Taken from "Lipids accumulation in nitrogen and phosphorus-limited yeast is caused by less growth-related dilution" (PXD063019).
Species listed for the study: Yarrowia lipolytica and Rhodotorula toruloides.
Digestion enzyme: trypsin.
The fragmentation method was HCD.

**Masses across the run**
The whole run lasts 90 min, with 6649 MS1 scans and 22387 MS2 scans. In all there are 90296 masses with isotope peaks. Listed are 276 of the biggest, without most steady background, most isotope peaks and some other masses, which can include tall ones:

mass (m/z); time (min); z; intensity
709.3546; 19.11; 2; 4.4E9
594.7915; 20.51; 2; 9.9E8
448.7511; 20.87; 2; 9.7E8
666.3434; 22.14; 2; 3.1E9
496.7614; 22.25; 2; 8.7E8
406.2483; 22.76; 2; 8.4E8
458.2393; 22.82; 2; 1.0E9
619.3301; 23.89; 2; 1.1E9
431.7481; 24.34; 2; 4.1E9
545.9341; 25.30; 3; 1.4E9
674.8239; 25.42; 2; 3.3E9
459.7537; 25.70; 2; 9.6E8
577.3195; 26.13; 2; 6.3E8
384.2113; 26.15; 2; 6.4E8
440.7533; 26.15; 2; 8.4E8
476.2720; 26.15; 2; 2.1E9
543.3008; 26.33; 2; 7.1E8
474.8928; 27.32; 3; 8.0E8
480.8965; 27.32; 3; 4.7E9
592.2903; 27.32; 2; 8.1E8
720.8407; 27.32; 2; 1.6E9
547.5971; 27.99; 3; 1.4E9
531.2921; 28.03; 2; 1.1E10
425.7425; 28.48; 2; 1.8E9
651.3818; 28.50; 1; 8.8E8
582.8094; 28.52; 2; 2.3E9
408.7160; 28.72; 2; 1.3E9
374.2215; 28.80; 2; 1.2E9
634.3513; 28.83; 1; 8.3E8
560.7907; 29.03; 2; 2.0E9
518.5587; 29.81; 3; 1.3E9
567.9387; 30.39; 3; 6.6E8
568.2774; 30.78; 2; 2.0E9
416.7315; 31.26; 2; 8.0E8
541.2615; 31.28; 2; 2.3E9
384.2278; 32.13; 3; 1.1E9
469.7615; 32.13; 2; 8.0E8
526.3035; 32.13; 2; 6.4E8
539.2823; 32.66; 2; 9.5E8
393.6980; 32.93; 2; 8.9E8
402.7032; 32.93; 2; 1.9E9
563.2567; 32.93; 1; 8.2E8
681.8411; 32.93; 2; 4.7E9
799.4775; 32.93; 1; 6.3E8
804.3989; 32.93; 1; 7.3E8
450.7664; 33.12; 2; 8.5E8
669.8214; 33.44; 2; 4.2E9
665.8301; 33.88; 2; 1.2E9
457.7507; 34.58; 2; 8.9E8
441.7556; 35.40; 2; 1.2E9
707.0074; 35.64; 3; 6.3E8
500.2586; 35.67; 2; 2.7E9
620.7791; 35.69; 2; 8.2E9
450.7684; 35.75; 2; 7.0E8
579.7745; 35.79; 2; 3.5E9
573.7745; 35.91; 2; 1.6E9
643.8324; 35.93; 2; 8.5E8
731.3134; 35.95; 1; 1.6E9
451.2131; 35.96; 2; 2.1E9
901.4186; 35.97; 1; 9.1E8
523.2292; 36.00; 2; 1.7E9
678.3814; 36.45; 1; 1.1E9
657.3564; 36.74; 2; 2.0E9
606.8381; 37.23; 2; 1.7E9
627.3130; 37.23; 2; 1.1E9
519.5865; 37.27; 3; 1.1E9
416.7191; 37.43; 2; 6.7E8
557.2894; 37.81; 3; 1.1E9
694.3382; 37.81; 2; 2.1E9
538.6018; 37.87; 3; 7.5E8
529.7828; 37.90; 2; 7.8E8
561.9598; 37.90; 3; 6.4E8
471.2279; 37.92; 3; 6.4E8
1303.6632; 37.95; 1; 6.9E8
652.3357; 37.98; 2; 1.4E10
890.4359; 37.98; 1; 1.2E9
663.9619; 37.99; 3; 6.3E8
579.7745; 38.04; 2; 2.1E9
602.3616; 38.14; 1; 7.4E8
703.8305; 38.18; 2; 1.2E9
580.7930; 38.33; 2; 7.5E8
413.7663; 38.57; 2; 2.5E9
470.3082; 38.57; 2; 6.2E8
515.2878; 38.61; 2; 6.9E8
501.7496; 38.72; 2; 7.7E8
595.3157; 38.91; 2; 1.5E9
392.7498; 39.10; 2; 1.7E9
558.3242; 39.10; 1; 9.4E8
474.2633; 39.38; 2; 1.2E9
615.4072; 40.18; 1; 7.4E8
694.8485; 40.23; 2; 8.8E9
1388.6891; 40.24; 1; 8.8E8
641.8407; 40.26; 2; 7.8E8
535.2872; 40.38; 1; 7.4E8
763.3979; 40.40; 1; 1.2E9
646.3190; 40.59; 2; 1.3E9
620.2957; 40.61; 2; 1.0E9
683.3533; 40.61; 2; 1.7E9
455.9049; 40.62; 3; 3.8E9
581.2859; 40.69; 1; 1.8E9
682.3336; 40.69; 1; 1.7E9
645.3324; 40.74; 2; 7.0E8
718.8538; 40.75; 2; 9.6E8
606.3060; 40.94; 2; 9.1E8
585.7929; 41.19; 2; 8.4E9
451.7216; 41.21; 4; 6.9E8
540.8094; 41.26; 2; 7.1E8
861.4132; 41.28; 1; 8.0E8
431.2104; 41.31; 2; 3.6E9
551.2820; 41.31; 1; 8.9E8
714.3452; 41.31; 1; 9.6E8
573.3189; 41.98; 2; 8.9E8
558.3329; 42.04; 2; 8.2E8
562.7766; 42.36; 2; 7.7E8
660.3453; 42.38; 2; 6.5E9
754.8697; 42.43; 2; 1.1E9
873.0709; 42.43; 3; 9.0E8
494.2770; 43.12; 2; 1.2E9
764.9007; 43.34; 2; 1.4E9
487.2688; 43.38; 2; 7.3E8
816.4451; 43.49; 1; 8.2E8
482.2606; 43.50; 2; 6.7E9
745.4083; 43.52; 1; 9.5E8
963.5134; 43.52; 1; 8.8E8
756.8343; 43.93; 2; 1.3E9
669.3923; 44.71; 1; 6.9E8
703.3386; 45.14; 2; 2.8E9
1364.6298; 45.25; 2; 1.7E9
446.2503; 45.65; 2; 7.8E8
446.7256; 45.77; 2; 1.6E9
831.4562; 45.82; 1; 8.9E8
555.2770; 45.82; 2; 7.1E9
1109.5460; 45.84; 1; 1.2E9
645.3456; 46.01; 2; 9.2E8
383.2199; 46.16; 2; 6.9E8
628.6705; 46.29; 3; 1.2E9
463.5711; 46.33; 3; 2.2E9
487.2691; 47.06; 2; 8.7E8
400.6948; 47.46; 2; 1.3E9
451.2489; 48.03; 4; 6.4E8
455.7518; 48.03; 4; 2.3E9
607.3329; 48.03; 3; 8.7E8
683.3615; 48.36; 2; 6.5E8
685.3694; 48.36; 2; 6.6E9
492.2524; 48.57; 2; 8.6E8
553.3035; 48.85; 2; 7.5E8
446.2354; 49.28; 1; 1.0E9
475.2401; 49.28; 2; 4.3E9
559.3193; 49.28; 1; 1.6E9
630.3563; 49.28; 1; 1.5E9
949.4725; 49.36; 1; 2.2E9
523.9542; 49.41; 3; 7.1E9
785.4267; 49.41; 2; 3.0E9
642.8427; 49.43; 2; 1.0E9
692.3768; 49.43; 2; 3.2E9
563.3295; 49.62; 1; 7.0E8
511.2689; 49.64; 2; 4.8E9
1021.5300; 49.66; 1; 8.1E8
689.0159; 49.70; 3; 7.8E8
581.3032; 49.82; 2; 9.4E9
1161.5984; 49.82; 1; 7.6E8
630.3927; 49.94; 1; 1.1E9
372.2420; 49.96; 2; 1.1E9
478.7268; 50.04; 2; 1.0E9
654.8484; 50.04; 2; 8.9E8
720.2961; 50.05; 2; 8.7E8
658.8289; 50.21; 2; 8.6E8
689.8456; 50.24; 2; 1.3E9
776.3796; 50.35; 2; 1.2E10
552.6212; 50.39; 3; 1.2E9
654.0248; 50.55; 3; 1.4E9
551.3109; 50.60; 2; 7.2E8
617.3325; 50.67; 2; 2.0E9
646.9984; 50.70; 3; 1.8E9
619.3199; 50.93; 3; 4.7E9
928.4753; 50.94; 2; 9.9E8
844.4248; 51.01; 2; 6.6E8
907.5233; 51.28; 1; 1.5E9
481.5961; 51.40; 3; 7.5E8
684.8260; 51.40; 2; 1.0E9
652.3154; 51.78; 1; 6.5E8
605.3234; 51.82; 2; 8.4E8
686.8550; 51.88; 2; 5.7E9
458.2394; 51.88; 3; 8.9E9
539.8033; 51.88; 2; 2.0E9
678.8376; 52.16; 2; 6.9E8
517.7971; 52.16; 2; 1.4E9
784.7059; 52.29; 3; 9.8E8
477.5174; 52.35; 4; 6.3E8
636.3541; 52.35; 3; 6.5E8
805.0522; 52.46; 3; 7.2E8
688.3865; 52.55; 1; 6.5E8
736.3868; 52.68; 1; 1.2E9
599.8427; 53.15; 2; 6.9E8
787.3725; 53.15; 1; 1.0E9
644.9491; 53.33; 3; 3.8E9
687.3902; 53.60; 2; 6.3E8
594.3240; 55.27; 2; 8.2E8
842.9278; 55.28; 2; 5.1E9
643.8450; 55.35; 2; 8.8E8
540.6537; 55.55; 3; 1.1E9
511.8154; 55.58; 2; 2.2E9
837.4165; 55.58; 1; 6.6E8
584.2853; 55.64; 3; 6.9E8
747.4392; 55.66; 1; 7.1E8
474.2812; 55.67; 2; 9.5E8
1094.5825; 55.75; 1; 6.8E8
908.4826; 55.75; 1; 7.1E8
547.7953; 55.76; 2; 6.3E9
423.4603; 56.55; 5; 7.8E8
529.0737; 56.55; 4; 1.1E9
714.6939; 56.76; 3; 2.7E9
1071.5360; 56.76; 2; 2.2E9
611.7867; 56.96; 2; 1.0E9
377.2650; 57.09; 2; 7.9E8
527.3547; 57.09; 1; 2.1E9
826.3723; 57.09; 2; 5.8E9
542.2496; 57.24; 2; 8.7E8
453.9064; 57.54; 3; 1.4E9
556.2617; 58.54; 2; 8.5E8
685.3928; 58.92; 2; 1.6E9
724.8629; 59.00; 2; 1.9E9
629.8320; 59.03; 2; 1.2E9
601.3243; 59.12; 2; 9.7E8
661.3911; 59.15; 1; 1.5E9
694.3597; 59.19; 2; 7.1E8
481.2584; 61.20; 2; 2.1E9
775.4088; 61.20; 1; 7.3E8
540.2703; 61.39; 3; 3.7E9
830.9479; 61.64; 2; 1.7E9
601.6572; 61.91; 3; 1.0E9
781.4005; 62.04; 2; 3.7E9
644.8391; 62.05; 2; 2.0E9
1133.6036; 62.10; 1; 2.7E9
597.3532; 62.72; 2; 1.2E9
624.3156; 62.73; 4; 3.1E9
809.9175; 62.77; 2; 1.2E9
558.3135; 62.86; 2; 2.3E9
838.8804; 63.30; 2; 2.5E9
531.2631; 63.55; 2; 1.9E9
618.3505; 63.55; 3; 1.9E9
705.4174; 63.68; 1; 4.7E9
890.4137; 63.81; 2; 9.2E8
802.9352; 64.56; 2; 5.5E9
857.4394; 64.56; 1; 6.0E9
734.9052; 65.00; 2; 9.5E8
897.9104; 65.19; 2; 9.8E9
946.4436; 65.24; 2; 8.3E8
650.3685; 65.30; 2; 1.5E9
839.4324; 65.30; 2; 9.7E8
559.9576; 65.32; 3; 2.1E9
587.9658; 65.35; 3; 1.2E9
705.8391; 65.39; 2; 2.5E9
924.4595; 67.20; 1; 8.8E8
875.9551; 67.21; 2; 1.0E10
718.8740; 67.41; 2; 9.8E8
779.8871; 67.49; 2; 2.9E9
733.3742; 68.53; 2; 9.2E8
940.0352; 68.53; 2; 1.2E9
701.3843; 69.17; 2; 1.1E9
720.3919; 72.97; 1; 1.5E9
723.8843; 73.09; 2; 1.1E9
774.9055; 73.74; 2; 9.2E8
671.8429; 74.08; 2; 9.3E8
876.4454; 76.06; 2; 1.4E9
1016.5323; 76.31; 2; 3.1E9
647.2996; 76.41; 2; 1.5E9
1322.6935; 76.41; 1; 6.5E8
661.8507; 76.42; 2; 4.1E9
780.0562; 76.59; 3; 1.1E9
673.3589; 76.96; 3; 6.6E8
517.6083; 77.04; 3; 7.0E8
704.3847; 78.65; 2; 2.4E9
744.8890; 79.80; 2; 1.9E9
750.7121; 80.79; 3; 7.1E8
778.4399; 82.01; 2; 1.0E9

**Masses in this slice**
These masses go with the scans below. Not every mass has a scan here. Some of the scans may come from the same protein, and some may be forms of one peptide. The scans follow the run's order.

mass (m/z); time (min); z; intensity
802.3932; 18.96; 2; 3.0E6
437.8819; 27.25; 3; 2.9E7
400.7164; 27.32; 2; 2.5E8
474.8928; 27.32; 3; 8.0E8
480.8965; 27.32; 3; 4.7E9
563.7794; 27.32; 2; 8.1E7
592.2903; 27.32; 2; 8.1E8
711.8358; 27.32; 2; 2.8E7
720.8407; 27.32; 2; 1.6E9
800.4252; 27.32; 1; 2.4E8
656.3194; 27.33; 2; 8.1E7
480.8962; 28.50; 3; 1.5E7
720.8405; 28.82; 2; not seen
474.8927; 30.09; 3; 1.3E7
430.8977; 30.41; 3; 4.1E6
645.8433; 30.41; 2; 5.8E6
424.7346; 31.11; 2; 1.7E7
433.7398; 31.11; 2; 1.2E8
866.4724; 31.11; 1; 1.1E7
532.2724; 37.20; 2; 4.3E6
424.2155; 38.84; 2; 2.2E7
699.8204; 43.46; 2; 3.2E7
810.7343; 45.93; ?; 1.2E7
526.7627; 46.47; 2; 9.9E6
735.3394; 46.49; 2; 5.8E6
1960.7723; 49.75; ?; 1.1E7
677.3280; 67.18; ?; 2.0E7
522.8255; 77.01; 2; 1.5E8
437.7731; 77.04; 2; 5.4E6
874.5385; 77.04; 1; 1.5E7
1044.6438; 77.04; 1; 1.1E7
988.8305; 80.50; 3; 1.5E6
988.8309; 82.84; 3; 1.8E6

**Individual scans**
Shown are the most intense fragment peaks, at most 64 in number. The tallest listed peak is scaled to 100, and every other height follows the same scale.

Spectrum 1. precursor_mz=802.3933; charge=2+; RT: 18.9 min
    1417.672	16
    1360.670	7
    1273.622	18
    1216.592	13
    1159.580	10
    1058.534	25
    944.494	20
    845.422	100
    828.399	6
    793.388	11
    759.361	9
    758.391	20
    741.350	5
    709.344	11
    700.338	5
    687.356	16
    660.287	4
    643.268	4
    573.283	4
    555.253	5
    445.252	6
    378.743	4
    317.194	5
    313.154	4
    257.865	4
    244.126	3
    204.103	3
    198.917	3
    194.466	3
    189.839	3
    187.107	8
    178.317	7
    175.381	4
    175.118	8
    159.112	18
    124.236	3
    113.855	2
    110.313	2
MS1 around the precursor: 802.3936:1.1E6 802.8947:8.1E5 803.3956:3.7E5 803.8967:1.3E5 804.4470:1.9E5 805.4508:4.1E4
Hits: {"SVGSGGTNVSANQQAAR": "99%"}
From: BY PROTMAP: gi|342319728|gb|EGU11675.1| Proteasome subunit alpha type [Rhodotorula glutinis ATCC 204091] (FGENESH: predicted gene_6.402, A0A0K3CCZ4)
Interpreted peaks: 159.112: a2, 175.118: y1, 187.107: b2, 244.126: b3, 313.154: b4-H2O, 317.194: y3, 445.252: y4, 643.268: b8-NH3, 660.287: b8, 687.356: y6, 700.338: y15-H2O 2+, 709.344: y15 2+, 741.350: b9-H2O, 758.391: y7, 759.361: b9, 793.388: p-H2O 2+, 845.422: y8, 944.494: y9, 1058.534: y10, 1159.580: y11, 1216.592: y12, 1273.622: y13, 1360.670: y14, 1417.672: y15

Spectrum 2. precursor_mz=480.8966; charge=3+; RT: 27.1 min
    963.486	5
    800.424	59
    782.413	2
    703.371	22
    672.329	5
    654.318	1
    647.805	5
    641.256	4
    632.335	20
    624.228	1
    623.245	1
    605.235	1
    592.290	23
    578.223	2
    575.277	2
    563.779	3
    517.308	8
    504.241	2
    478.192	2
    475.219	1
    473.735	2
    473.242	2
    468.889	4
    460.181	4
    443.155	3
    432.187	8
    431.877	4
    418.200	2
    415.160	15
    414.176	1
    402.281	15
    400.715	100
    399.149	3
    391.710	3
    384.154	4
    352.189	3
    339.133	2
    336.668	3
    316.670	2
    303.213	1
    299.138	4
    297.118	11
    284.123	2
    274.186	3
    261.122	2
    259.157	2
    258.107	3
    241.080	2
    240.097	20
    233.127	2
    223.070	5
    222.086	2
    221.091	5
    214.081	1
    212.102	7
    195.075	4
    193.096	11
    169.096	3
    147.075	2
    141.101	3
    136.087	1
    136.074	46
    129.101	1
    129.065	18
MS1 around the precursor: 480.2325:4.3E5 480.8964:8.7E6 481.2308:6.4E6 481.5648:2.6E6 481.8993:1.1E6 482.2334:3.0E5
Hits: {"EQGYYPADDVRK": "99%"}
From: RHTO0S22e02014g1_1 (RHTO0S_22e02014g, A0A061BGF8)
Interpreted peaks: 129.101: y1-H2O, 136.074: imm. Y, 141.101: internal PA-CO, 169.096: internal PA, 193.096: internal GY-CO, 221.091: internal GY, 233.127: internal YP-CO, 240.097: b2-H2O, 241.080: b2-NH3, 258.107: b2, 259.157: y4 2+, 261.122: internal YP, 284.123: internal PAD, 297.118: b3-H2O, 303.213: y2, 316.670: y5 2+, 352.189: y6 2+, 384.154: internal GYY, 391.710: y7-H2O 2+, 399.149: internal PADD, 400.715: y7 2+, 402.281: y3, 460.181: b4-H2O, 473.242: y8-H2O 2+, 473.735: y8-NH3 2+, 475.219: p-NH3 3+, 478.192: b4, 517.308: y4, 563.779: y9 2+, 592.290: y10 2+, 623.245: b5-H2O, 624.228: b5-NH3, 632.335: y5, 641.256: b5, 647.805: y11-NH3 2+, 654.318: internal PADDVR, 703.371: y6, 782.413: y7-H2O, 800.424: y7, 963.486: y8

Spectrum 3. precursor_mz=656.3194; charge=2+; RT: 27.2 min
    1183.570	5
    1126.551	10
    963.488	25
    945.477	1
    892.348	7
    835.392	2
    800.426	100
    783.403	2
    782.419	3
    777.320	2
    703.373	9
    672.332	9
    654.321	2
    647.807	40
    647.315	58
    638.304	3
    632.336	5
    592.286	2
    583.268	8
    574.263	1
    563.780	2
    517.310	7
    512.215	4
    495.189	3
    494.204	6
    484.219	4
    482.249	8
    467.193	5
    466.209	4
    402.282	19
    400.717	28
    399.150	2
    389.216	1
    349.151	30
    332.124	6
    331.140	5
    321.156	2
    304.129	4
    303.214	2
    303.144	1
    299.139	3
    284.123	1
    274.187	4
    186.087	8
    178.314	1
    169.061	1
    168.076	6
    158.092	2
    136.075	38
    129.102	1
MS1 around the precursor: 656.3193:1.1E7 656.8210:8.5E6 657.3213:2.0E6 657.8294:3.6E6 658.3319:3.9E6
Against scan 2, this peptide measures about 129.04 Da lighter. The two peak together, so the shorter may have broken off the longer in the ion source. Recurring here: that scan's y4, y5, y6, y7, y7 2+, y8, y9 2+ and y10 2+. Moved by the same mass: scan 2's b4 to 349.151 (b3 here), b5 to 512.215 (b4 here).
Hits: {"QGYYPADDVRK": "99%"}
From: RHTO0S22e02014g1_1 (RHTO0S_22e02014g, A0A061BGF8)
Interpreted peaks: 129.102: y1-H2O, 136.075: imm. Y, 158.092: a2, 168.076: b2-H2O, 169.061: b2-NH3, 186.087: b2, 284.123: internal PAD, 303.214: y2, 321.156: a3, 331.140: b3-H2O, 332.124: b3-NH3, 349.151: b3, 399.150: internal PADD, 400.717: y7 2+, 402.282: y3, 482.249: y8 2+, 484.219: a4, 494.204: b4-H2O, 495.189: b4-NH3, 512.215: b4, 517.310: y4, 563.780: y9 2+, 574.263: b10-H2O 2+, 583.268: b10 2+, 592.286: y10 2+, 632.336: y5, 647.315: p-H2O 2+, 647.807: p-NH3 2+, 654.321: internal PADDVR, 703.373: y6, 777.320: b7-H2O, 782.419: y7-H2O, 783.403: y7-NH3, 800.426: y7, 892.348: b8-H2O, 945.477: y8-H2O, 963.488: y8, 1126.551: y9, 1183.570: y10

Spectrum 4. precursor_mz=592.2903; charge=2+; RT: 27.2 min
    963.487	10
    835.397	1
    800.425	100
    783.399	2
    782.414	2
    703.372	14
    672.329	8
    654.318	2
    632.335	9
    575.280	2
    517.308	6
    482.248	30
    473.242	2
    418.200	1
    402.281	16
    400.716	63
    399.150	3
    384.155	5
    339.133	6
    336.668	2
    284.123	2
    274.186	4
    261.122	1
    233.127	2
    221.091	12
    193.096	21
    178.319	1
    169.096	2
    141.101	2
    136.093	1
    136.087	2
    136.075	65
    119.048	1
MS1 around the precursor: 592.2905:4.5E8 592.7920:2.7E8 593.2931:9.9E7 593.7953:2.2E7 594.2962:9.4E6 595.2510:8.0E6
Compared with scan 3, the neutral mass is about 128.06 Da lighter. The two peak together, so the shorter may have broken off the longer in the ion source. Recurring here: scan 3's y3, y4, y5, y6, y7, y7 2+, y8 and y8 2+. Shifted by that mass: that scan's b3 to 221.091 (b2 here), b4 to 384.155 (b3 here).
Hits: {"GYYPADDVRK": "99%"}
From: RHTO0S22e02014g1_1 (RHTO0S_22e02014g, A0A061BGF8)
Interpreted peaks: 136.075: imm. Y, 141.101: internal PA-CO, 169.096: internal PA, 193.096: a2, 221.091: b2, 233.127: internal YP-CO, 261.122: internal YP, 284.123: internal PAD, 384.155: b3, 399.150: internal PADD, 400.716: y7 2+, 402.281: y3, 473.242: y8-H2O 2+, 482.248: y8 2+, 517.308: y4, 632.335: y5, 654.318: internal PADDVR, 703.372: y6, 782.414: y7-H2O, 783.399: y7-NH3, 800.425: y7, 963.487: y8

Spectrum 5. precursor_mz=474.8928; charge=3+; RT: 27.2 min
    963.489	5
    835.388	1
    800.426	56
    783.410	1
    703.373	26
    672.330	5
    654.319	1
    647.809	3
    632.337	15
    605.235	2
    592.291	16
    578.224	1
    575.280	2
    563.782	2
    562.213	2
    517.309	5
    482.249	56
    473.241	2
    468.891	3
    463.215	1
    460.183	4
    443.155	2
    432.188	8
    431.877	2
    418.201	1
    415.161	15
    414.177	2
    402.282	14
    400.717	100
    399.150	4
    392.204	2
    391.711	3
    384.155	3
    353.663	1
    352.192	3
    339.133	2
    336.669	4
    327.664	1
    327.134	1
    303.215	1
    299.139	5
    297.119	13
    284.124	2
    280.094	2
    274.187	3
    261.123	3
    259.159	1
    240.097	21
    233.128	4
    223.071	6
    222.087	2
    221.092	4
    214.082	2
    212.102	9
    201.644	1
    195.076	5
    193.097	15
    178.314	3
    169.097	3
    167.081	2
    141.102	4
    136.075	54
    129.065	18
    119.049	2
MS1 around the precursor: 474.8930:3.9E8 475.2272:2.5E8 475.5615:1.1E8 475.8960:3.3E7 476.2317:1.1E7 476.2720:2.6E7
Compared with scan 2, the neutral mass is about 18.01 Da lighter. The peaks in common include that scan's y5, y6, y6 2+, y7, y7 2+, y8, y9 2+ and y10 2+. Shifted by that mass: that scan's b2 to 240.097, b4 to 460.183.
Hits: {"(-18.01)-EQGYYPADDVRK": "75%"}
From: RHTO0S22e02014g1_1 (RHTO0S_22e02014g, A0A061BGF8), if the peptide is right
Interpreted peaks: 136.075: imm. Y, 141.102: internal PA-CO, 169.097: internal PA, 193.097: internal GY-CO, 201.644: y3 2+, 212.102: a2, 221.092: internal GY, 222.087: b2-H2O, 223.071: b2-NH3, 233.128: internal YP-CO, 240.097: b2, 259.159: y4 2+, 261.123: internal YP, 280.094: b3-NH3, 284.124: internal PAD, 297.119: b3, 299.139: internal YY-CO, 303.215: y2, 327.134: internal YY, 352.192: y6 2+, 384.155: internal GYY, 391.711: y7-H2O 2+, 392.204: y7-NH3 2+, 399.150: internal PADD, 400.717: y7 2+, 402.282: y3, 432.188: a4, 443.155: b4-NH3, 460.183: b4, 468.891: p-H2O 3+, 473.241: y8-H2O 2+, 482.249: y8 2+, 517.309: y4, 563.782: y9 2+, 592.291: y10 2+, 605.235: b5-H2O, 632.337: y5, 647.809: y11-NH3 2+, 654.319: internal PADDVR, 703.373: y6, 800.426: y7, 963.489: y8

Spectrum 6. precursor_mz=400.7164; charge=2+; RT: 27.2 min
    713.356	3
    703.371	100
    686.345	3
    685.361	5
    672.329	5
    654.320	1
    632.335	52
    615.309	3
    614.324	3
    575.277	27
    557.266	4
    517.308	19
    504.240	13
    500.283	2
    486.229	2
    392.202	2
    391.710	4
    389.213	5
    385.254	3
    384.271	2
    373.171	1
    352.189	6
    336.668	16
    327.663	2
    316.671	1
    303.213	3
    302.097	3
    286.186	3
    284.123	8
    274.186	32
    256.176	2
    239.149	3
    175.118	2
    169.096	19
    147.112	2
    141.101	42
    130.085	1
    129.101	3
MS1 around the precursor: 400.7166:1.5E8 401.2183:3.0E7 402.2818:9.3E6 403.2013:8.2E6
Compared with scan 4, the neutral mass is about 383.15 Da lighter. The two peak together, so the shorter may have broken off the longer in the ion source. The peaks in common include that scan's y4, y5 and y6.
Hits: {"PADDVRK": "98%"}
From: RHTO0S22e02014g1_1 (RHTO0S_22e02014g, A0A061BGF8)
Interpreted peaks: 129.101: y1-H2O, 130.085: y1-NH3, 141.101: a2, 147.112: y1, 169.096: b2, 256.176: internal VR, 284.123: b3, 286.186: y2-NH3, 302.097: internal ADD, 303.213: y2, 316.671: y5 2+, 327.663: b6 2+, 352.189: y6 2+, 384.271: y3-H2O, 385.254: y3-NH3, 391.710: p-H2O 2+, 392.202: p-NH3 2+, 486.229: internal DDVR, 500.283: y4-NH3, 517.308: y4, 614.324: y5-H2O, 615.309: y5-NH3, 632.335: y5, 654.320: b6, 685.361: y6-H2O, 686.345: y6-NH3, 703.371: y6

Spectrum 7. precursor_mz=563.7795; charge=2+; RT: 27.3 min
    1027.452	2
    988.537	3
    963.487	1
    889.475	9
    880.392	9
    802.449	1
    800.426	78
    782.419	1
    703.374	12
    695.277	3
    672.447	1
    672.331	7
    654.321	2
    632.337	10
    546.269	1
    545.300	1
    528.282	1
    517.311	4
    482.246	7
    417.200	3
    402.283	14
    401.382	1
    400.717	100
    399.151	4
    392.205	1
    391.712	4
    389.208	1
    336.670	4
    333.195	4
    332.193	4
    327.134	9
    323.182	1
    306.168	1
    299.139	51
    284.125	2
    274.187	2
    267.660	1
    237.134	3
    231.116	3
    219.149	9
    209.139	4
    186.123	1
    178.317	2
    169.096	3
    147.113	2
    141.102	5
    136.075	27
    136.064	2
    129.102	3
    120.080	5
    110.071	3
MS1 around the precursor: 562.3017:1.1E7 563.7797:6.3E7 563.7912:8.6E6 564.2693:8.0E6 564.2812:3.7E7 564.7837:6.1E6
Relative to scan 4, this peptide measures about 57.02 Da lighter. The two peak together, so the shorter may have broken off the longer in the ion source. Shared peaks include that scan's y3, y4, y5, y6, y7, y7 2+, y8 and y8 2+. Moved by the same mass: scan 4's b3 to 327.134 (b2 here).
Hits: {"YYPADDVRK": "99%"}
From: RHTO0S22e02014g1_1 (RHTO0S_22e02014g, A0A061BGF8)
Interpreted peaks: 129.102: y1-H2O, 136.075: imm. Y, 141.102: internal PA-CO, 147.113: y1, 169.096: internal PA, 284.125: internal PAD, 299.139: a2, 327.134: b2, 391.712: y7-H2O 2+, 392.205: y7-NH3 2+, 399.151: internal PADD, 400.717: y7 2+, 402.283: y3, 482.246: y8 2+, 517.311: y4, 632.337: y5, 654.321: internal PADDVR, 703.374: y6, 782.419: y7-H2O, 800.426: y7, 963.487: y8

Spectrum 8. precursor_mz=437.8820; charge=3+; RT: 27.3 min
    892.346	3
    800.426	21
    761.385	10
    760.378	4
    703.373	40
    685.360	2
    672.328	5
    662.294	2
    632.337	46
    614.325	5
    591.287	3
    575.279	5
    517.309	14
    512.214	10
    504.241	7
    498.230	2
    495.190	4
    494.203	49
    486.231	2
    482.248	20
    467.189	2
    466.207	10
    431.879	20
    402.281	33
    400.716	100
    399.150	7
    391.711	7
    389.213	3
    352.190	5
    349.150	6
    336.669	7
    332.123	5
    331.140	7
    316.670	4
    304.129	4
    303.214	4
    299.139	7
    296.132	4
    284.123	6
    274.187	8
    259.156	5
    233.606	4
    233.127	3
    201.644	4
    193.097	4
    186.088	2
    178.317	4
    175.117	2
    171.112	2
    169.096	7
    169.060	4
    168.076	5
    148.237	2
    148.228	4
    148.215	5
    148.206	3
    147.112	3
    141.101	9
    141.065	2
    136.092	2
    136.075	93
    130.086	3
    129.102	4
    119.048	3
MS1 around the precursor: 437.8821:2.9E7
Same neutral mass as scan 3, in a different charge state and at about the same time. Recurring here: that scan's y2, y3, y4, y5, y6, y7, y7 2+ and y8 2+.
Hits: {"QGYYPADDVRK": "99%"}
From: RHTO0S22e02014g1_1 (RHTO0S_22e02014g, A0A061BGF8)
Interpreted peaks: 129.102: y1-H2O, 130.086: y1-NH3, 136.075: imm. Y, 141.101: internal PA-CO, 147.112: y1, 168.076: b2-H2O, 169.060: b2-NH3, 169.096: internal PA, 186.088: b2, 201.644: y3 2+, 259.156: y4 2+, 284.123: internal PAD, 303.214: y2, 316.670: y5 2+, 331.140: b3-H2O, 332.123: b3-NH3, 349.150: b3, 352.190: y6 2+, 391.711: y7-H2O 2+, 399.150: internal PADD, 400.716: y7 2+, 402.281: y3, 431.879: p-H2O 3+, 482.248: y8 2+, 486.231: internal DDVR, 494.203: b4-H2O, 495.190: b4-NH3, 512.214: b4, 517.309: y4, 614.325: y5-H2O, 632.337: y5, 662.294: b6-H2O, 685.360: y6-H2O, 703.373: y6, 800.426: y7, 892.346: b8-H2O

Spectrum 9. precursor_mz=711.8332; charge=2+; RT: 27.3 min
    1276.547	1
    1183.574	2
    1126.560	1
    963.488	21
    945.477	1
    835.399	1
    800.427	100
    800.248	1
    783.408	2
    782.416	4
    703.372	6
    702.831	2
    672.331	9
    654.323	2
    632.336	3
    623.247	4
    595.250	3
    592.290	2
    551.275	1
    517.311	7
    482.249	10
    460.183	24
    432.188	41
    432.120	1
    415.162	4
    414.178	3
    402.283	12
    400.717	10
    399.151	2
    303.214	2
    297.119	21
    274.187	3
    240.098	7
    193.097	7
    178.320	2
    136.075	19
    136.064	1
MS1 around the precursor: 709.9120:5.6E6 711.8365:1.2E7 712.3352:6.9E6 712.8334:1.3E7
Against scan 2, this peptide measures about 18.02 Da lighter. Shared peaks include scan 2's y3, y4, y5, y6, y7, y7 2+, y8 and y10 2+. Moved by the same mass: that scan's b2 to 240.098, b4 to 460.183, b5 to 623.247.
Hits: {"(-18.01)-EQGYYPADDVRK": "75%"}
From: RHTO0S22e02014g1_1 (RHTO0S_22e02014g, A0A061BGF8), if the peptide is right
Interpreted peaks: 136.075: imm. Y, 240.098: b2, 297.119: b3, 303.214: y2, 399.151: internal PADD, 400.717: y7 2+, 402.283: y3, 432.188: a4, 460.183: b4, 482.249: y8 2+, 517.311: y4, 592.290: y10 2+, 595.250: a5, 623.247: b5, 632.336: y5, 654.323: internal PADDVR, 702.831: p-H2O 2+, 703.372: y6, 782.416: y7-H2O, 800.427: y7, 945.477: y8-H2O, 963.488: y8, 1126.560: y9, 1183.574: y10, 1276.547: b11

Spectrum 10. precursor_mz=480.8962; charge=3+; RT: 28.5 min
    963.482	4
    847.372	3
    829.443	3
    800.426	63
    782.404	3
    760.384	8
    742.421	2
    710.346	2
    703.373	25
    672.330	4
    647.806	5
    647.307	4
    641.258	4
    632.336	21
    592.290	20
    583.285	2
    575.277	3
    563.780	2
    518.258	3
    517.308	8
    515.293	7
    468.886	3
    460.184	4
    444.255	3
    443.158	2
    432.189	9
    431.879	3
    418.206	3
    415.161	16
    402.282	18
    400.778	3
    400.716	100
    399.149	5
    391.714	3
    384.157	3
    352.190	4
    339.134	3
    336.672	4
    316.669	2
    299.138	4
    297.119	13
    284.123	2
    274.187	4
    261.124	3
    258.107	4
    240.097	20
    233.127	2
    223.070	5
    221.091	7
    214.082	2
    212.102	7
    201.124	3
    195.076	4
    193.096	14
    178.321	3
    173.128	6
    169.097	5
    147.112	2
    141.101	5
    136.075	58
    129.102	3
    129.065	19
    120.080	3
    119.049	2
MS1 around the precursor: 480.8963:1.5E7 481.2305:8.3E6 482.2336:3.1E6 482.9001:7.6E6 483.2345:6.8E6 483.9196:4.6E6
The same precursor as scan 2. The peaks in common include that scan's y5 2+, y6, y6 2+, y7, y7 2+, y8, y9 2+ and y10 2+.
Hits: {"EQGYYPADDVRK": "99%"}
From: RHTO0S22e02014g1_1 (RHTO0S_22e02014g, A0A061BGF8)
Interpreted peaks: 129.102: y1-H2O, 136.075: imm. Y, 141.101: internal PA-CO, 147.112: y1, 169.097: internal PA, 193.096: internal GY-CO, 221.091: internal GY, 233.127: internal YP-CO, 240.097: b2-H2O, 258.107: b2, 261.124: internal YP, 284.123: internal PAD, 297.119: b3-H2O, 316.669: y5 2+, 352.190: y6 2+, 384.157: internal GYY, 391.714: y7-H2O 2+, 399.149: internal PADD, 400.716: y7 2+, 402.282: y3, 460.184: b4-H2O, 517.308: y4, 563.780: y9 2+, 583.285: y10-H2O 2+, 592.290: y10 2+, 632.336: y5, 641.258: b5, 647.806: y11-NH3 2+, 703.373: y6, 800.426: y7, 963.482: y8

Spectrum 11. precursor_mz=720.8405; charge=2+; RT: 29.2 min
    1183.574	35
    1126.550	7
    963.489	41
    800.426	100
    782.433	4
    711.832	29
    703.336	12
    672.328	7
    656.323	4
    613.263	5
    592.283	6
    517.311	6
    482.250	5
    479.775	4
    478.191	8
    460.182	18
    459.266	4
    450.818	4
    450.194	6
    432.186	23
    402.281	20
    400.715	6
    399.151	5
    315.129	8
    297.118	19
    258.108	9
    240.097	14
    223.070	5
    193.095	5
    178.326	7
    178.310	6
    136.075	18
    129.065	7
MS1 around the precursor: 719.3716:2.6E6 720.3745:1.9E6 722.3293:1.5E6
Same neutral mass as scan 10, at another charge. Shared peaks include scan 10's b2, y3, y4, y7, y7 2+, y8 and y10 2+.
Hits: {"EQGYYPADDVRK": "99%"}
From: RHTO0S22e02014g1_1 (RHTO0S_22e02014g, A0A061BGF8)
Interpreted peaks: 136.075: imm. Y, 240.097: b2-H2O, 258.108: b2, 297.118: b3-H2O, 315.129: b3, 399.151: internal PADD, 400.715: y7 2+, 402.281: y3, 450.194: a4, 460.182: b4-H2O, 478.191: b4, 482.250: y8 2+, 517.311: y4, 592.283: y10 2+, 656.323: y11 2+, 711.832: p-H2O 2+, 800.426: y7, 963.489: y8, 1126.550: y9, 1183.574: y10

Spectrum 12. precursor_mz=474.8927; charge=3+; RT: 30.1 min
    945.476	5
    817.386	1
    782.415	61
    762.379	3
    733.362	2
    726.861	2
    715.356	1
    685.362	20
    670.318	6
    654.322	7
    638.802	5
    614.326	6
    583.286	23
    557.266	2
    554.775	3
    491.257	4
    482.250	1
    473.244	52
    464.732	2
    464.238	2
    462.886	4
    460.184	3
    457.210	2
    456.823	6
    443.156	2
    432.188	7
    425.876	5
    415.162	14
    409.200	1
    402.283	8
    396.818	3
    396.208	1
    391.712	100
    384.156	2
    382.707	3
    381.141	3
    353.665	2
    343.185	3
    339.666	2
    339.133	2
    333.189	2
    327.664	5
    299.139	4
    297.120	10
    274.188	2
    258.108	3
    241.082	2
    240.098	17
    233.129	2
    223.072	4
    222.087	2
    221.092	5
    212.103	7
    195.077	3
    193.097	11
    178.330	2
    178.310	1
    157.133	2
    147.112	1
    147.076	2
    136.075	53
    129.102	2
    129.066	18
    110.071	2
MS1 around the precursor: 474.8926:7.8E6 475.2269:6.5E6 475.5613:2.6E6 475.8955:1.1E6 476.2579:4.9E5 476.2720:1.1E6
Hits: {"EQGYYPAD(-18.01)DVRK": "45%", "EQGYYPADD(-18.01)VRK": "45%"}
From: RHTO0S22e02014g1_1 (RHTO0S_22e02014g, A0A061BGF8)
Interpreted peaks, assuming the first: 129.102: y1-H2O, 136.075: imm. Y, 147.112: y1, 193.097: internal GY-CO, 221.092: internal GY, 240.098: b2-H2O, 241.082: b2-NH3, 258.108: b2, 297.120: b3-H2O, 343.185: y6 2+, 381.141: internal PAD(-18.01)D, 382.707: y7-H2O 2+, 384.156: internal GYY, 391.712: y7 2+, 402.283: y3, 460.184: b4-H2O, 464.238: y8-H2O 2+, 464.732: y8-NH3 2+, 473.244: y8 2+, 554.775: y9 2+, 583.286: y10 2+, 614.326: y5, 638.802: y11-NH3 2+, 685.362: y6, 782.415: y7, 945.476: y8

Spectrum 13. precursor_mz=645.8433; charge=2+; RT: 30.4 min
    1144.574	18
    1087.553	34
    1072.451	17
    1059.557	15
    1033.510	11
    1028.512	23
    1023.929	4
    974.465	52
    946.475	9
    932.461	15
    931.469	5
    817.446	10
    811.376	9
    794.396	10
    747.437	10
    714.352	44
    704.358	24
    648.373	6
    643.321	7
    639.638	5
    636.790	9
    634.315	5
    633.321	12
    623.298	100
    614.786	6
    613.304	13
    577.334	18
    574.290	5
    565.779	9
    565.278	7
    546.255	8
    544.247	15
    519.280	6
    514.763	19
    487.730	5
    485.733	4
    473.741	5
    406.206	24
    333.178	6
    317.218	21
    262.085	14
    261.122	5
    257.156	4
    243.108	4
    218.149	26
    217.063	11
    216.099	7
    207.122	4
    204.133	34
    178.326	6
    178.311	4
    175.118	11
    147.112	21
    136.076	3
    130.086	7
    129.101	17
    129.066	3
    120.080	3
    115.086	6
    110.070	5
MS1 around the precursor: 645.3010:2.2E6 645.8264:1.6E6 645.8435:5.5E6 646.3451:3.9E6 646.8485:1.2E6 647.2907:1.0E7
Hits: {"ARNSDVAPYIGK": "99%"}
From: RHTO0S22e02014g1_1 (RHTO0S_22e02014g, A0A061BGF8)
Interpreted peaks: 129.101: y1-H2O, 130.086: y1-NH3, 136.076: imm. Y, 147.112: y1, 204.133: y2, 261.122: internal PY, 317.218: y3, 406.206: b8 2+, 487.730: b9 2+, 544.247: b5, 577.334: y5, 643.321: b6, 648.373: y6, 714.352: b7, 747.437: y7, 932.461: y9-NH3, 946.475: a9, 974.465: b9, 1059.557: a10, 1087.553: b10, 1144.574: b11

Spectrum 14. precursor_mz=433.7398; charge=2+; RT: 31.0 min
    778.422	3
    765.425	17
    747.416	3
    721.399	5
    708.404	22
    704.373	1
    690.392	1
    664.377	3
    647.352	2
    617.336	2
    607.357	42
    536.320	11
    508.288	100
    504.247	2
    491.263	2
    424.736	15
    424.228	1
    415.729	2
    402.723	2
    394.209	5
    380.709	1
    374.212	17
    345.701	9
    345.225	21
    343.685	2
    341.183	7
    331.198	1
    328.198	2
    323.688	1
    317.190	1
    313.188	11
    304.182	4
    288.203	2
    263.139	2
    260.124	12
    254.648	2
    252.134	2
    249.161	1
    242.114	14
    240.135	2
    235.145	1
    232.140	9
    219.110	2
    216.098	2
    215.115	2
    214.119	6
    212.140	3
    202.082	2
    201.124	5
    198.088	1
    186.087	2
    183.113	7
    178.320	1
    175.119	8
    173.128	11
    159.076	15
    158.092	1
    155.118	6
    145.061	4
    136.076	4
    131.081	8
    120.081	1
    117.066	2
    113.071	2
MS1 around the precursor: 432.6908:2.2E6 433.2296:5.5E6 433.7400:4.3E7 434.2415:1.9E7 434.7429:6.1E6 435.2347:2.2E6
Hits: {"TGTVYLGR": "99%"}
From: Ribosomal biogenesis protein Gar2 (Rt10032_c02g1000, A0A511K9D9)
Interpreted peaks: 131.081: a2, 136.076: imm. Y, 158.092: y1-NH3, 159.076: b2, 173.128: internal TV-CO, 175.119: y1, 183.113: internal TV-H2O, 201.124: internal TV, 215.115: y2-NH3, 232.140: y2, 235.145: internal VY-CO, 242.114: b3-H2O, 254.648: y4 2+, 260.124: b3, 263.139: internal VY, 304.182: y5 2+, 328.198: y3-NH3, 341.183: b4-H2O, 345.225: y3, 345.701: y6-H2O 2+, 374.212: y7-H2O 2+, 424.736: p-H2O 2+, 491.263: y4-NH3, 504.247: b5-H2O, 508.288: y4, 607.357: y5, 690.392: y6-H2O, 708.404: y6, 747.416: y7-H2O, 765.425: y7

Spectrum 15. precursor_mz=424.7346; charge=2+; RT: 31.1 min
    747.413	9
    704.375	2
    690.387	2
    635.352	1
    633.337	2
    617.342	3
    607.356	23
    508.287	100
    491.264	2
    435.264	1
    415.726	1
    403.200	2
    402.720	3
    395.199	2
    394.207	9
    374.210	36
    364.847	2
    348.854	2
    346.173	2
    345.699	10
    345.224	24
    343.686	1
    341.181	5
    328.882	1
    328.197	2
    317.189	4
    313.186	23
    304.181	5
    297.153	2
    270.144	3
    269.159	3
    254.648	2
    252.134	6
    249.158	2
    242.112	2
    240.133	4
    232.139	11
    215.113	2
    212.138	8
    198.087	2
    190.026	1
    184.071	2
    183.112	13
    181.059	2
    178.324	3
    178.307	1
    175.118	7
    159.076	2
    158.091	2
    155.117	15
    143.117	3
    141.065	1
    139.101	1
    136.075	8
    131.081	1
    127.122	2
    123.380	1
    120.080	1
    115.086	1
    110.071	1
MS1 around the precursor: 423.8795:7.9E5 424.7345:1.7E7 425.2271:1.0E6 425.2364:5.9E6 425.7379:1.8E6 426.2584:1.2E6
Relative to scan 14, this peptide measures about 18.01 Da lighter. Recurring here: that scan's b2, y1, y2, y3, y4, y4 2+, y5 and y5 2+. Moved by the same mass: scan 14's b3 to 242.112, y6 to 690.387, y7 to 747.413.
Hits: {"TGT(-18.01)VYLGR": "90%"}
From: Ribosomal biogenesis protein Gar2 (Rt10032_c02g1000, A0A511K9D9)
Interpreted peaks: 131.081: a2, 136.075: imm. Y, 141.065: b2-H2O, 155.117: internal T(-18.01)V-CO, 158.091: y1-NH3, 159.076: b2, 175.118: y1, 183.112: internal T(-18.01)V, 215.113: y2-NH3, 232.139: y2, 240.133: internal GT(-18.01)V, 242.112: b3, 254.648: y4 2+, 304.181: y5 2+, 313.186: a4, 328.197: y3-NH3, 341.181: b4, 345.224: y3, 345.699: y6 2+, 346.173: internal T(-18.01)VY, 374.210: y7 2+, 415.726: p-H2O 2+, 491.264: y4-NH3, 508.287: y4, 607.356: y5, 690.387: y6, 747.413: y7

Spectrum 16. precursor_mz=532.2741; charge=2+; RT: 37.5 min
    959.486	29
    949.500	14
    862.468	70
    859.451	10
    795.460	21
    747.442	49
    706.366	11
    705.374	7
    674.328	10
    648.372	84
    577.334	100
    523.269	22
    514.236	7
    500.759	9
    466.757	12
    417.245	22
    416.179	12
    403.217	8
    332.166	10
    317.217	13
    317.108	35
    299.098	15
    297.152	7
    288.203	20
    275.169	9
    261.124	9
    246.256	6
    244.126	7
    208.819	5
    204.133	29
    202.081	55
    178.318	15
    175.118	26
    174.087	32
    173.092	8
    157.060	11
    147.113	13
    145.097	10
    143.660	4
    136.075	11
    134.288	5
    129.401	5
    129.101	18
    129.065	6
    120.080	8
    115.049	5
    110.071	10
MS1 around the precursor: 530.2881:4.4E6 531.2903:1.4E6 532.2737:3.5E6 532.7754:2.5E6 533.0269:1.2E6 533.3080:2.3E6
Against scan 13, the neutral mass is about 227.14 Da lighter. The peaks in common include that scan's y1, y2, y3, y5, y6 and y7. Moved by the same mass: that scan's b5 to 317.108 (b3 here), b6 to 416.179 (b4 here).
Hits: {"NSDVAPYIGK": "99%"}
From: RHTO0S22e02014g1_1 (RHTO0S_22e02014g, A0A061BGF8)
Interpreted peaks: 129.101: y1-H2O, 136.075: imm. Y, 147.113: y1, 174.087: a2, 202.081: b2, 204.133: y2, 261.124: internal PY, 299.098: b3-H2O, 317.108: b3, 317.217: y3, 416.179: b4, 523.269: p-H2O 2+, 577.334: y5, 648.372: y6, 747.442: y7, 862.468: y8, 949.500: y9

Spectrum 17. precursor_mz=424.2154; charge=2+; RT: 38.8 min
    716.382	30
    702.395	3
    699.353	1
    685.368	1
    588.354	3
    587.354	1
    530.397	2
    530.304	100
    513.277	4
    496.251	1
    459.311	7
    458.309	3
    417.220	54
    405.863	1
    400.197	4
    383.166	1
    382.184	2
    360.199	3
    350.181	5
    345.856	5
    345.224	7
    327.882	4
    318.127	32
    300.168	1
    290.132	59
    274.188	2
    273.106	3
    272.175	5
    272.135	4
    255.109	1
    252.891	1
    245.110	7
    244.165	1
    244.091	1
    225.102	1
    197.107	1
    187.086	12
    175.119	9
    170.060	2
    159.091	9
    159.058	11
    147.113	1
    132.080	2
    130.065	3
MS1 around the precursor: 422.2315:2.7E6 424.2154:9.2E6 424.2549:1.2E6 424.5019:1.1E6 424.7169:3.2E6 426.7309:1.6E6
Hits: {"MWIGANR": "99%"}
From: Ribosomal biogenesis protein Gar2 (Rt10032_c02g1000, A0A511K9D9)
Interpreted peaks: 159.091: imm. W, 175.119: y1, 272.135: y2-NH3, 272.175: internal WI-CO, 290.132: a2, 300.168: internal WI, 318.127: b2, 350.181: y6-NH3 2+, 360.199: y3, 400.197: y4-NH3, 417.220: y4, 513.277: y5-NH3, 530.304: y5, 699.353: y6-NH3, 716.382: y6

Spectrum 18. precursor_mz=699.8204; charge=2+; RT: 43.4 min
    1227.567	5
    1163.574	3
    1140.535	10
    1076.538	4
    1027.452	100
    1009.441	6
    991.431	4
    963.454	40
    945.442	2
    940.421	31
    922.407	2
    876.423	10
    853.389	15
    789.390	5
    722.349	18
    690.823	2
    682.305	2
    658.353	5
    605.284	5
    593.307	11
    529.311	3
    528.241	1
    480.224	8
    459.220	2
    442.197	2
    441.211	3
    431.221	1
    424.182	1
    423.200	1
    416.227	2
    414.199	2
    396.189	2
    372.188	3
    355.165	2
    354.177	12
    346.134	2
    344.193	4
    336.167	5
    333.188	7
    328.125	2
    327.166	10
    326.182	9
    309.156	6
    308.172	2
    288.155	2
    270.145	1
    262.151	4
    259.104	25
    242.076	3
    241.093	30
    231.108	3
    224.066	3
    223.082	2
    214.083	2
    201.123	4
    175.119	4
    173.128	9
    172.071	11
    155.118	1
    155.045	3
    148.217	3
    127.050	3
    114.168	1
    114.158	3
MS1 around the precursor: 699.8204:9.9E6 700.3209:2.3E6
Hits: {"GNSISSMELM(+15.99)ASR": "99%"}
From: Small nuclear ribonucleoprotein G (Rt10032_c01g0213, A0A511K889)
Interpreted peaks: 155.045: b2-NH3, 172.071: b2, 173.128: internal SI-CO, 175.119: y1, 201.123: internal SI, 231.108: a3, 241.093: b3-H2O, 242.076: b3-NH3, 259.104: b3, 262.151: y2, 270.145: internal SIS-H2O, 288.155: internal SIS, 333.188: y3, 344.193: a4, 354.177: b4-H2O, 372.188: b4, 416.227: y4-CH4SO, 431.221: a5, 441.211: b5-H2O, 442.197: b5-NH3, 459.220: b5, 480.224: y4, 528.241: b6-H2O, 529.311: y5-CH4SO, 593.307: y5, 605.284: y11-H2O 2+, 658.353: y6-CH4SO, 722.349: y6, 789.390: y7-CH4SO, 853.389: y7, 876.423: y8-CH4SO, 922.407: y8-H2O, 940.421: y8, 963.454: y9-CH4SO, 1009.441: y9-H2O, 1027.452: y9, 1076.538: y10-CH4SO, 1140.535: y10, 1163.574: y11-CH4SO, 1227.567: y11

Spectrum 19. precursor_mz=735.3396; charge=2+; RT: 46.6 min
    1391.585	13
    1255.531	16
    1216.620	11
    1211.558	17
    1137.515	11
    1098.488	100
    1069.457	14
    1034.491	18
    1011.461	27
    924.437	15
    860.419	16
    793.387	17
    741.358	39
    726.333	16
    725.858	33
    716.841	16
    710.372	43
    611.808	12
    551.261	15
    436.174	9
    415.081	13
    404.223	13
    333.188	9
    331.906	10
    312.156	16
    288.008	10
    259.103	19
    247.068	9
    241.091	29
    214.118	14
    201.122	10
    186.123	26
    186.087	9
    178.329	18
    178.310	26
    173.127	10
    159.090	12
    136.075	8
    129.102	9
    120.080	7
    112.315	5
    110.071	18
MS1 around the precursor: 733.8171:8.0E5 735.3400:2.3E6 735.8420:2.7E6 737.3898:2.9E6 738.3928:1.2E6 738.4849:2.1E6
Compared with scan 18, this peptide measures about 71.04 Da heavier. Recurring here: scan 18's b3. Shifted by that mass: that scan's y2 to 333.188 (y3 here), y3 to 404.223 (y4 here), y4 to 551.261 (y5 here), y6 to 793.387 (y7 here), y7 to 924.437 (y8 here).
Hits: {"GNSISSMELM(+15.99)ASRA": "99%"}
From: Small nuclear ribonucleoprotein G (Rt10032_c01g0213, A0A511K889)
Interpreted peaks: 241.091: b3-H2O, 259.103: b3, 333.188: y3, 404.223: y4, 551.261: y5, 726.333: p-H2O 2+, 793.387: y7, 924.437: y8, 1011.461: y9, 1034.491: y10-CH4SO, 1098.488: y10

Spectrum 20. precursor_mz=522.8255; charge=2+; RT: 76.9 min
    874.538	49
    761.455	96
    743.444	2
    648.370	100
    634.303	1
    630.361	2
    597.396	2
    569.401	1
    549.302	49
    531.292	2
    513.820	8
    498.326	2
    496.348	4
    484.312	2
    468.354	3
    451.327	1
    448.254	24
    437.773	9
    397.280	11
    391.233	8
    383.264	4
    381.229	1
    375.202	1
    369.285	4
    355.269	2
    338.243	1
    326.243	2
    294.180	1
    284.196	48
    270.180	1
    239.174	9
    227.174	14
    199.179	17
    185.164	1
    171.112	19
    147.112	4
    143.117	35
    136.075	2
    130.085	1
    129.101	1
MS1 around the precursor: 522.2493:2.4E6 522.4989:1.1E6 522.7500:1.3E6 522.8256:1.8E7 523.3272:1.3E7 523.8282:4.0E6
Hits: {"GLLLVTGPFK": "99%"}
From: RHTO0S22e02014g1_1 (RHTO0S_22e02014g, A0A061BGF8)
Interpreted peaks: 129.101: y1-H2O, 130.085: y1-NH3, 143.117: a2, 147.112: y1, 171.112: b2, 199.179: internal LL-CO, 227.174: internal LL, 284.196: b3, 294.180: y2, 326.243: internal LLV, 369.285: a4, 381.229: y7 2+, 391.233: y3, 397.280: b4, 437.773: y8 2+, 448.254: y4, 468.354: a5, 496.348: b5, 513.820: p-H2O 2+, 531.292: y5-H2O, 549.302: y5, 569.401: a6, 597.396: b6, 630.361: y6-H2O, 648.370: y6, 743.444: y7-H2O, 761.455: y7, 874.538: y8

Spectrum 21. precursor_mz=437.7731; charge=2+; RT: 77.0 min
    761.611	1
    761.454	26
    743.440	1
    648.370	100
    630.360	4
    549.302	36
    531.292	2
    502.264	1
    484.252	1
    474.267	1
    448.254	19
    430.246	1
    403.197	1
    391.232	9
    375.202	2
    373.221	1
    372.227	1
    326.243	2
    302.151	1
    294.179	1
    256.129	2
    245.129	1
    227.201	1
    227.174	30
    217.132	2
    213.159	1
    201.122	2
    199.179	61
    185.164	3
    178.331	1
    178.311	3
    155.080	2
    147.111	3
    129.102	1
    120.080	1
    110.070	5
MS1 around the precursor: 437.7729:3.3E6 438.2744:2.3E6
Relative to scan 20, the neutral mass is about 170.10 Da lighter. The two peak together, so the shorter may have broken off the longer in the ion source. The peaks in common include that scan's y1, y2, y3, y4, y5, y6 and y7. Moved by the same mass: scan 20's b4 to 227.174 (b2 here), b5 to 326.243 (b3 here).
Hits: {"LLVTGPFK": "99%"}
From: RHTO0S22e02014g1_1 (RHTO0S_22e02014g, A0A061BGF8)
Interpreted peaks: 120.080: imm. F, 129.102: y1-H2O, 147.111: y1, 155.080: internal GP, 185.164: internal LV-CO, 199.179: a2, 201.122: internal VT, 213.159: internal LV, 217.132: internal PF-CO, 227.174: b2, 245.129: internal PF, 256.129: internal TGP, 294.179: y2, 302.151: internal GPF, 326.243: b3, 372.227: y7-H2O 2+, 373.221: y3-H2O, 391.232: y3, 403.197: internal TGPF, 430.246: y4-H2O, 448.254: y4, 531.292: y5-H2O, 549.302: y5, 630.360: y6-H2O, 648.370: y6, 743.440: y7-H2O, 761.454: y7

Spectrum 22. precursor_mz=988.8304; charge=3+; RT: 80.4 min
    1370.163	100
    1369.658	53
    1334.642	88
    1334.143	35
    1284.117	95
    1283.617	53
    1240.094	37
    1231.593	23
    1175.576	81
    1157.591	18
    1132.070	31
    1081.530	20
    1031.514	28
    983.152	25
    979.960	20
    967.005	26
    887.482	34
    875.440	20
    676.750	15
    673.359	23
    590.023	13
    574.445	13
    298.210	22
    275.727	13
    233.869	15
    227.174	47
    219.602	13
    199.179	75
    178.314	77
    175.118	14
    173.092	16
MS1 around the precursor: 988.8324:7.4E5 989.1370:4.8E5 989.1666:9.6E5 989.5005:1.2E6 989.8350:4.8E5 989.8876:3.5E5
Hits: {"LLATSESTTESAATFSHETITIAAQLDR": "90%"}
From: BY PROTMAP: gi|342319728|gb|EGU11675.1| Proteasome subunit alpha type [Rhodotorula glutinis ATCC 204091] (FGENESH: predicted gene_6.402, A0A0K3CCZ4)
Interpreted peaks: 173.092: internal AT, 175.118: y1, 199.179: a2, 227.174: b2, 298.210: b3, 673.359: y6, 887.482: y8, 983.152: p-NH3 3+, 1081.530: y20 2+, 1132.070: y21 2+, 1175.576: y22 2+, 1231.593: y23-NH3 2+, 1240.094: y23 2+, 1283.617: y24 2+, 1284.117: y24 2+ isotope, 1334.143: y25 2+, 1334.642: y25 2+ isotope, 1369.658: y26 2+, 1370.163: y26 2+ isotope

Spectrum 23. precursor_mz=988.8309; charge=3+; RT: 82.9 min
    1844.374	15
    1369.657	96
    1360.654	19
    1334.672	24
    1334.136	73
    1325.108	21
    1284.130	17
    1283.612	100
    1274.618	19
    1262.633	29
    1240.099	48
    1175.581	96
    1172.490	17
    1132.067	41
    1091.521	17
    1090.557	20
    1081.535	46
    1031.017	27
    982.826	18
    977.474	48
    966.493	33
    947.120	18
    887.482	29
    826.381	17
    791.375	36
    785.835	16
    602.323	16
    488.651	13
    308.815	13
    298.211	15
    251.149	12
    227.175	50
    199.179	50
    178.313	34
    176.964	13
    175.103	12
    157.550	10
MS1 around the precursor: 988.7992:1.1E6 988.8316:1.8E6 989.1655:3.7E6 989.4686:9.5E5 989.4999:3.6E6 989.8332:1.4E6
Same precursor as scan 22, but 2 min later. Shared peaks include scan 22's y8, y20 2+, y21 2+, y22 2+, y23 2+, y24 2+, y25 2+ and y26 2+.
Hits: {"LLATSESTTESAATFSHETITIAAQLDR": "90%"}
From: BY PROTMAP: gi|342319728|gb|EGU11675.1| Proteasome subunit alpha type [Rhodotorula glutinis ATCC 204091] (FGENESH: predicted gene_6.402, A0A0K3CCZ4)
Interpreted peaks: 199.179: a2, 227.175: b2, 298.211: b3, 602.323: y5, 887.482: y8, 966.493: y18 2+, 982.826: p-H2O 3+, 1031.017: y19 2+, 1081.535: y20 2+, 1132.067: y21 2+, 1175.581: y22 2+, 1240.099: y23 2+, 1274.618: y24-H2O 2+, 1283.612: y24 2+, 1334.136: y25 2+, 1360.654: y26-H2O 2+, 1369.657: y26 2+

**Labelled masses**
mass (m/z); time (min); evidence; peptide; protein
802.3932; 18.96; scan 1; SVGSGGTNVSANQQAAR; BY PROTMAP: gi|342319728|gb|EGU11675.1| Proteasome subunit alpha type [Rhodotorula glutinis ATCC 204091] (A0A0K3CCZ4)
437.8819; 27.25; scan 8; QGYYPADDVRK; RHTO0S22e02014g1_1 (A0A061BGF8)
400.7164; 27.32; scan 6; PADDVRK; RHTO0S22e02014g1_1 (A0A061BGF8)
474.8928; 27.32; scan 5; (-18.01)-EQGYYPADDVRK (uncertain); RHTO0S22e02014g1_1 (A0A061BGF8), if the peptide is right
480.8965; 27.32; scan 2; EQGYYPADDVRK; RHTO0S22e02014g1_1 (A0A061BGF8)
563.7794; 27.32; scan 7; YYPADDVRK; RHTO0S22e02014g1_1 (A0A061BGF8)
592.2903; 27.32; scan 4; GYYPADDVRK; RHTO0S22e02014g1_1 (A0A061BGF8)
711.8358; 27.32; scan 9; (-18.01)-EQGYYPADDVRK (uncertain); RHTO0S22e02014g1_1 (A0A061BGF8), if the peptide is right
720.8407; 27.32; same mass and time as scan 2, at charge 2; EQGYYPADDVRK; RHTO0S22e02014g1_1 (A0A061BGF8)
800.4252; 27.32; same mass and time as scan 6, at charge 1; PADDVRK; RHTO0S22e02014g1_1 (A0A061BGF8)
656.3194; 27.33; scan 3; QGYYPADDVRK; RHTO0S22e02014g1_1 (A0A061BGF8)
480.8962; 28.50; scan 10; EQGYYPADDVRK; RHTO0S22e02014g1_1 (A0A061BGF8)
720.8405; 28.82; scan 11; EQGYYPADDVRK; RHTO0S22e02014g1_1 (A0A061BGF8)
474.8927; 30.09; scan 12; EQGYYPAD(-18.01)DVRK (site uncertain); RHTO0S22e02014g1_1 (A0A061BGF8)
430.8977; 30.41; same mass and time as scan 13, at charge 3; ARNSDVAPYIGK; RHTO0S22e02014g1_1 (A0A061BGF8)
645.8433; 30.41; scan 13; ARNSDVAPYIGK; RHTO0S22e02014g1_1 (A0A061BGF8)
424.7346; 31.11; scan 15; TGT(-18.01)VYLGR; Ribosomal biogenesis protein Gar2 (A0A511K9D9)
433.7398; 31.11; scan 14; TGTVYLGR; Ribosomal biogenesis protein Gar2 (A0A511K9D9)
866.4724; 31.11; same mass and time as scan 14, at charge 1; TGTVYLGR; Ribosomal biogenesis protein Gar2 (A0A511K9D9)
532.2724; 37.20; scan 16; NSDVAPYIGK; RHTO0S22e02014g1_1 (A0A061BGF8)
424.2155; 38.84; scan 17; MWIGANR; Ribosomal biogenesis protein Gar2 (A0A511K9D9)
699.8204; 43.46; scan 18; GNSISSMELM(+15.99)ASR; Small nuclear ribonucleoprotein G (A0A511K889)
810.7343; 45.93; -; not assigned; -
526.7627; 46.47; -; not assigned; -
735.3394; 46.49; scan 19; GNSISSMELM(+15.99)ASRA; Small nuclear ribonucleoprotein G (A0A511K889)
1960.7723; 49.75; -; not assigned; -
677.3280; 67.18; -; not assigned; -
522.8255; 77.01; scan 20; GLLLVTGPFK; RHTO0S22e02014g1_1 (A0A061BGF8)
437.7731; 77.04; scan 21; LLVTGPFK; RHTO0S22e02014g1_1 (A0A061BGF8)
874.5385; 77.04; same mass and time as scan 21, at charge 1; LLVTGPFK; RHTO0S22e02014g1_1 (A0A061BGF8)
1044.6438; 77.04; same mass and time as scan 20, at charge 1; GLLLVTGPFK; RHTO0S22e02014g1_1 (A0A061BGF8)
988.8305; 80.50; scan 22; LLATSESTTESAATFSHETITIAAQLDR; BY PROTMAP: gi|342319728|gb|EGU11675.1| Proteasome subunit alpha type [Rhodotorula glutinis ATCC 204091] (A0A0K3CCZ4)
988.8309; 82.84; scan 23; LLATSESTTESAATFSHETITIAAQLDR; BY PROTMAP: gi|342319728|gb|EGU11675.1| Proteasome subunit alpha type [Rhodotorula glutinis ATCC 204091] (A0A0K3CCZ4)

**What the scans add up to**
- Scans 1, 22 and 23: 2 peptides of BY PROTMAP: gi|342319728|gb|EGU11675.1| Proteasome subunit alpha type [Rhodotorula glutinis ATCC 204091] (FGENESH: predicted gene_6.402, A0A0K3CCZ4). These scans cover residues 385-401 and 979-1006 of its 1211 residues.
- Scans 2, 3, 4, 6, 7, 8, 10, 11, 12, 13, 16, 20 and 21: 9 peptides of RHTO0S22e02014g1_1 (RHTO0S_22e02014g, A0A061BGF8). These scans cover residues 2-13, 44-55 and 99-108 of its 216 residues. Scans 5 and 9 may belong here too.
- Scans 14, 15 and 17: 2 peptides of Ribosomal biogenesis protein Gar2 (Rt10032_c02g1000, A0A511K9D9). These scans cover residues 223-230 and 309-315 of its 411 residues.
- Scans 18 and 19: 2 peptides of Small nuclear ribonucleoprotein G (Rt10032_c01g0213, A0A511K889). These scans cover residues 63-76 of its 76 residues.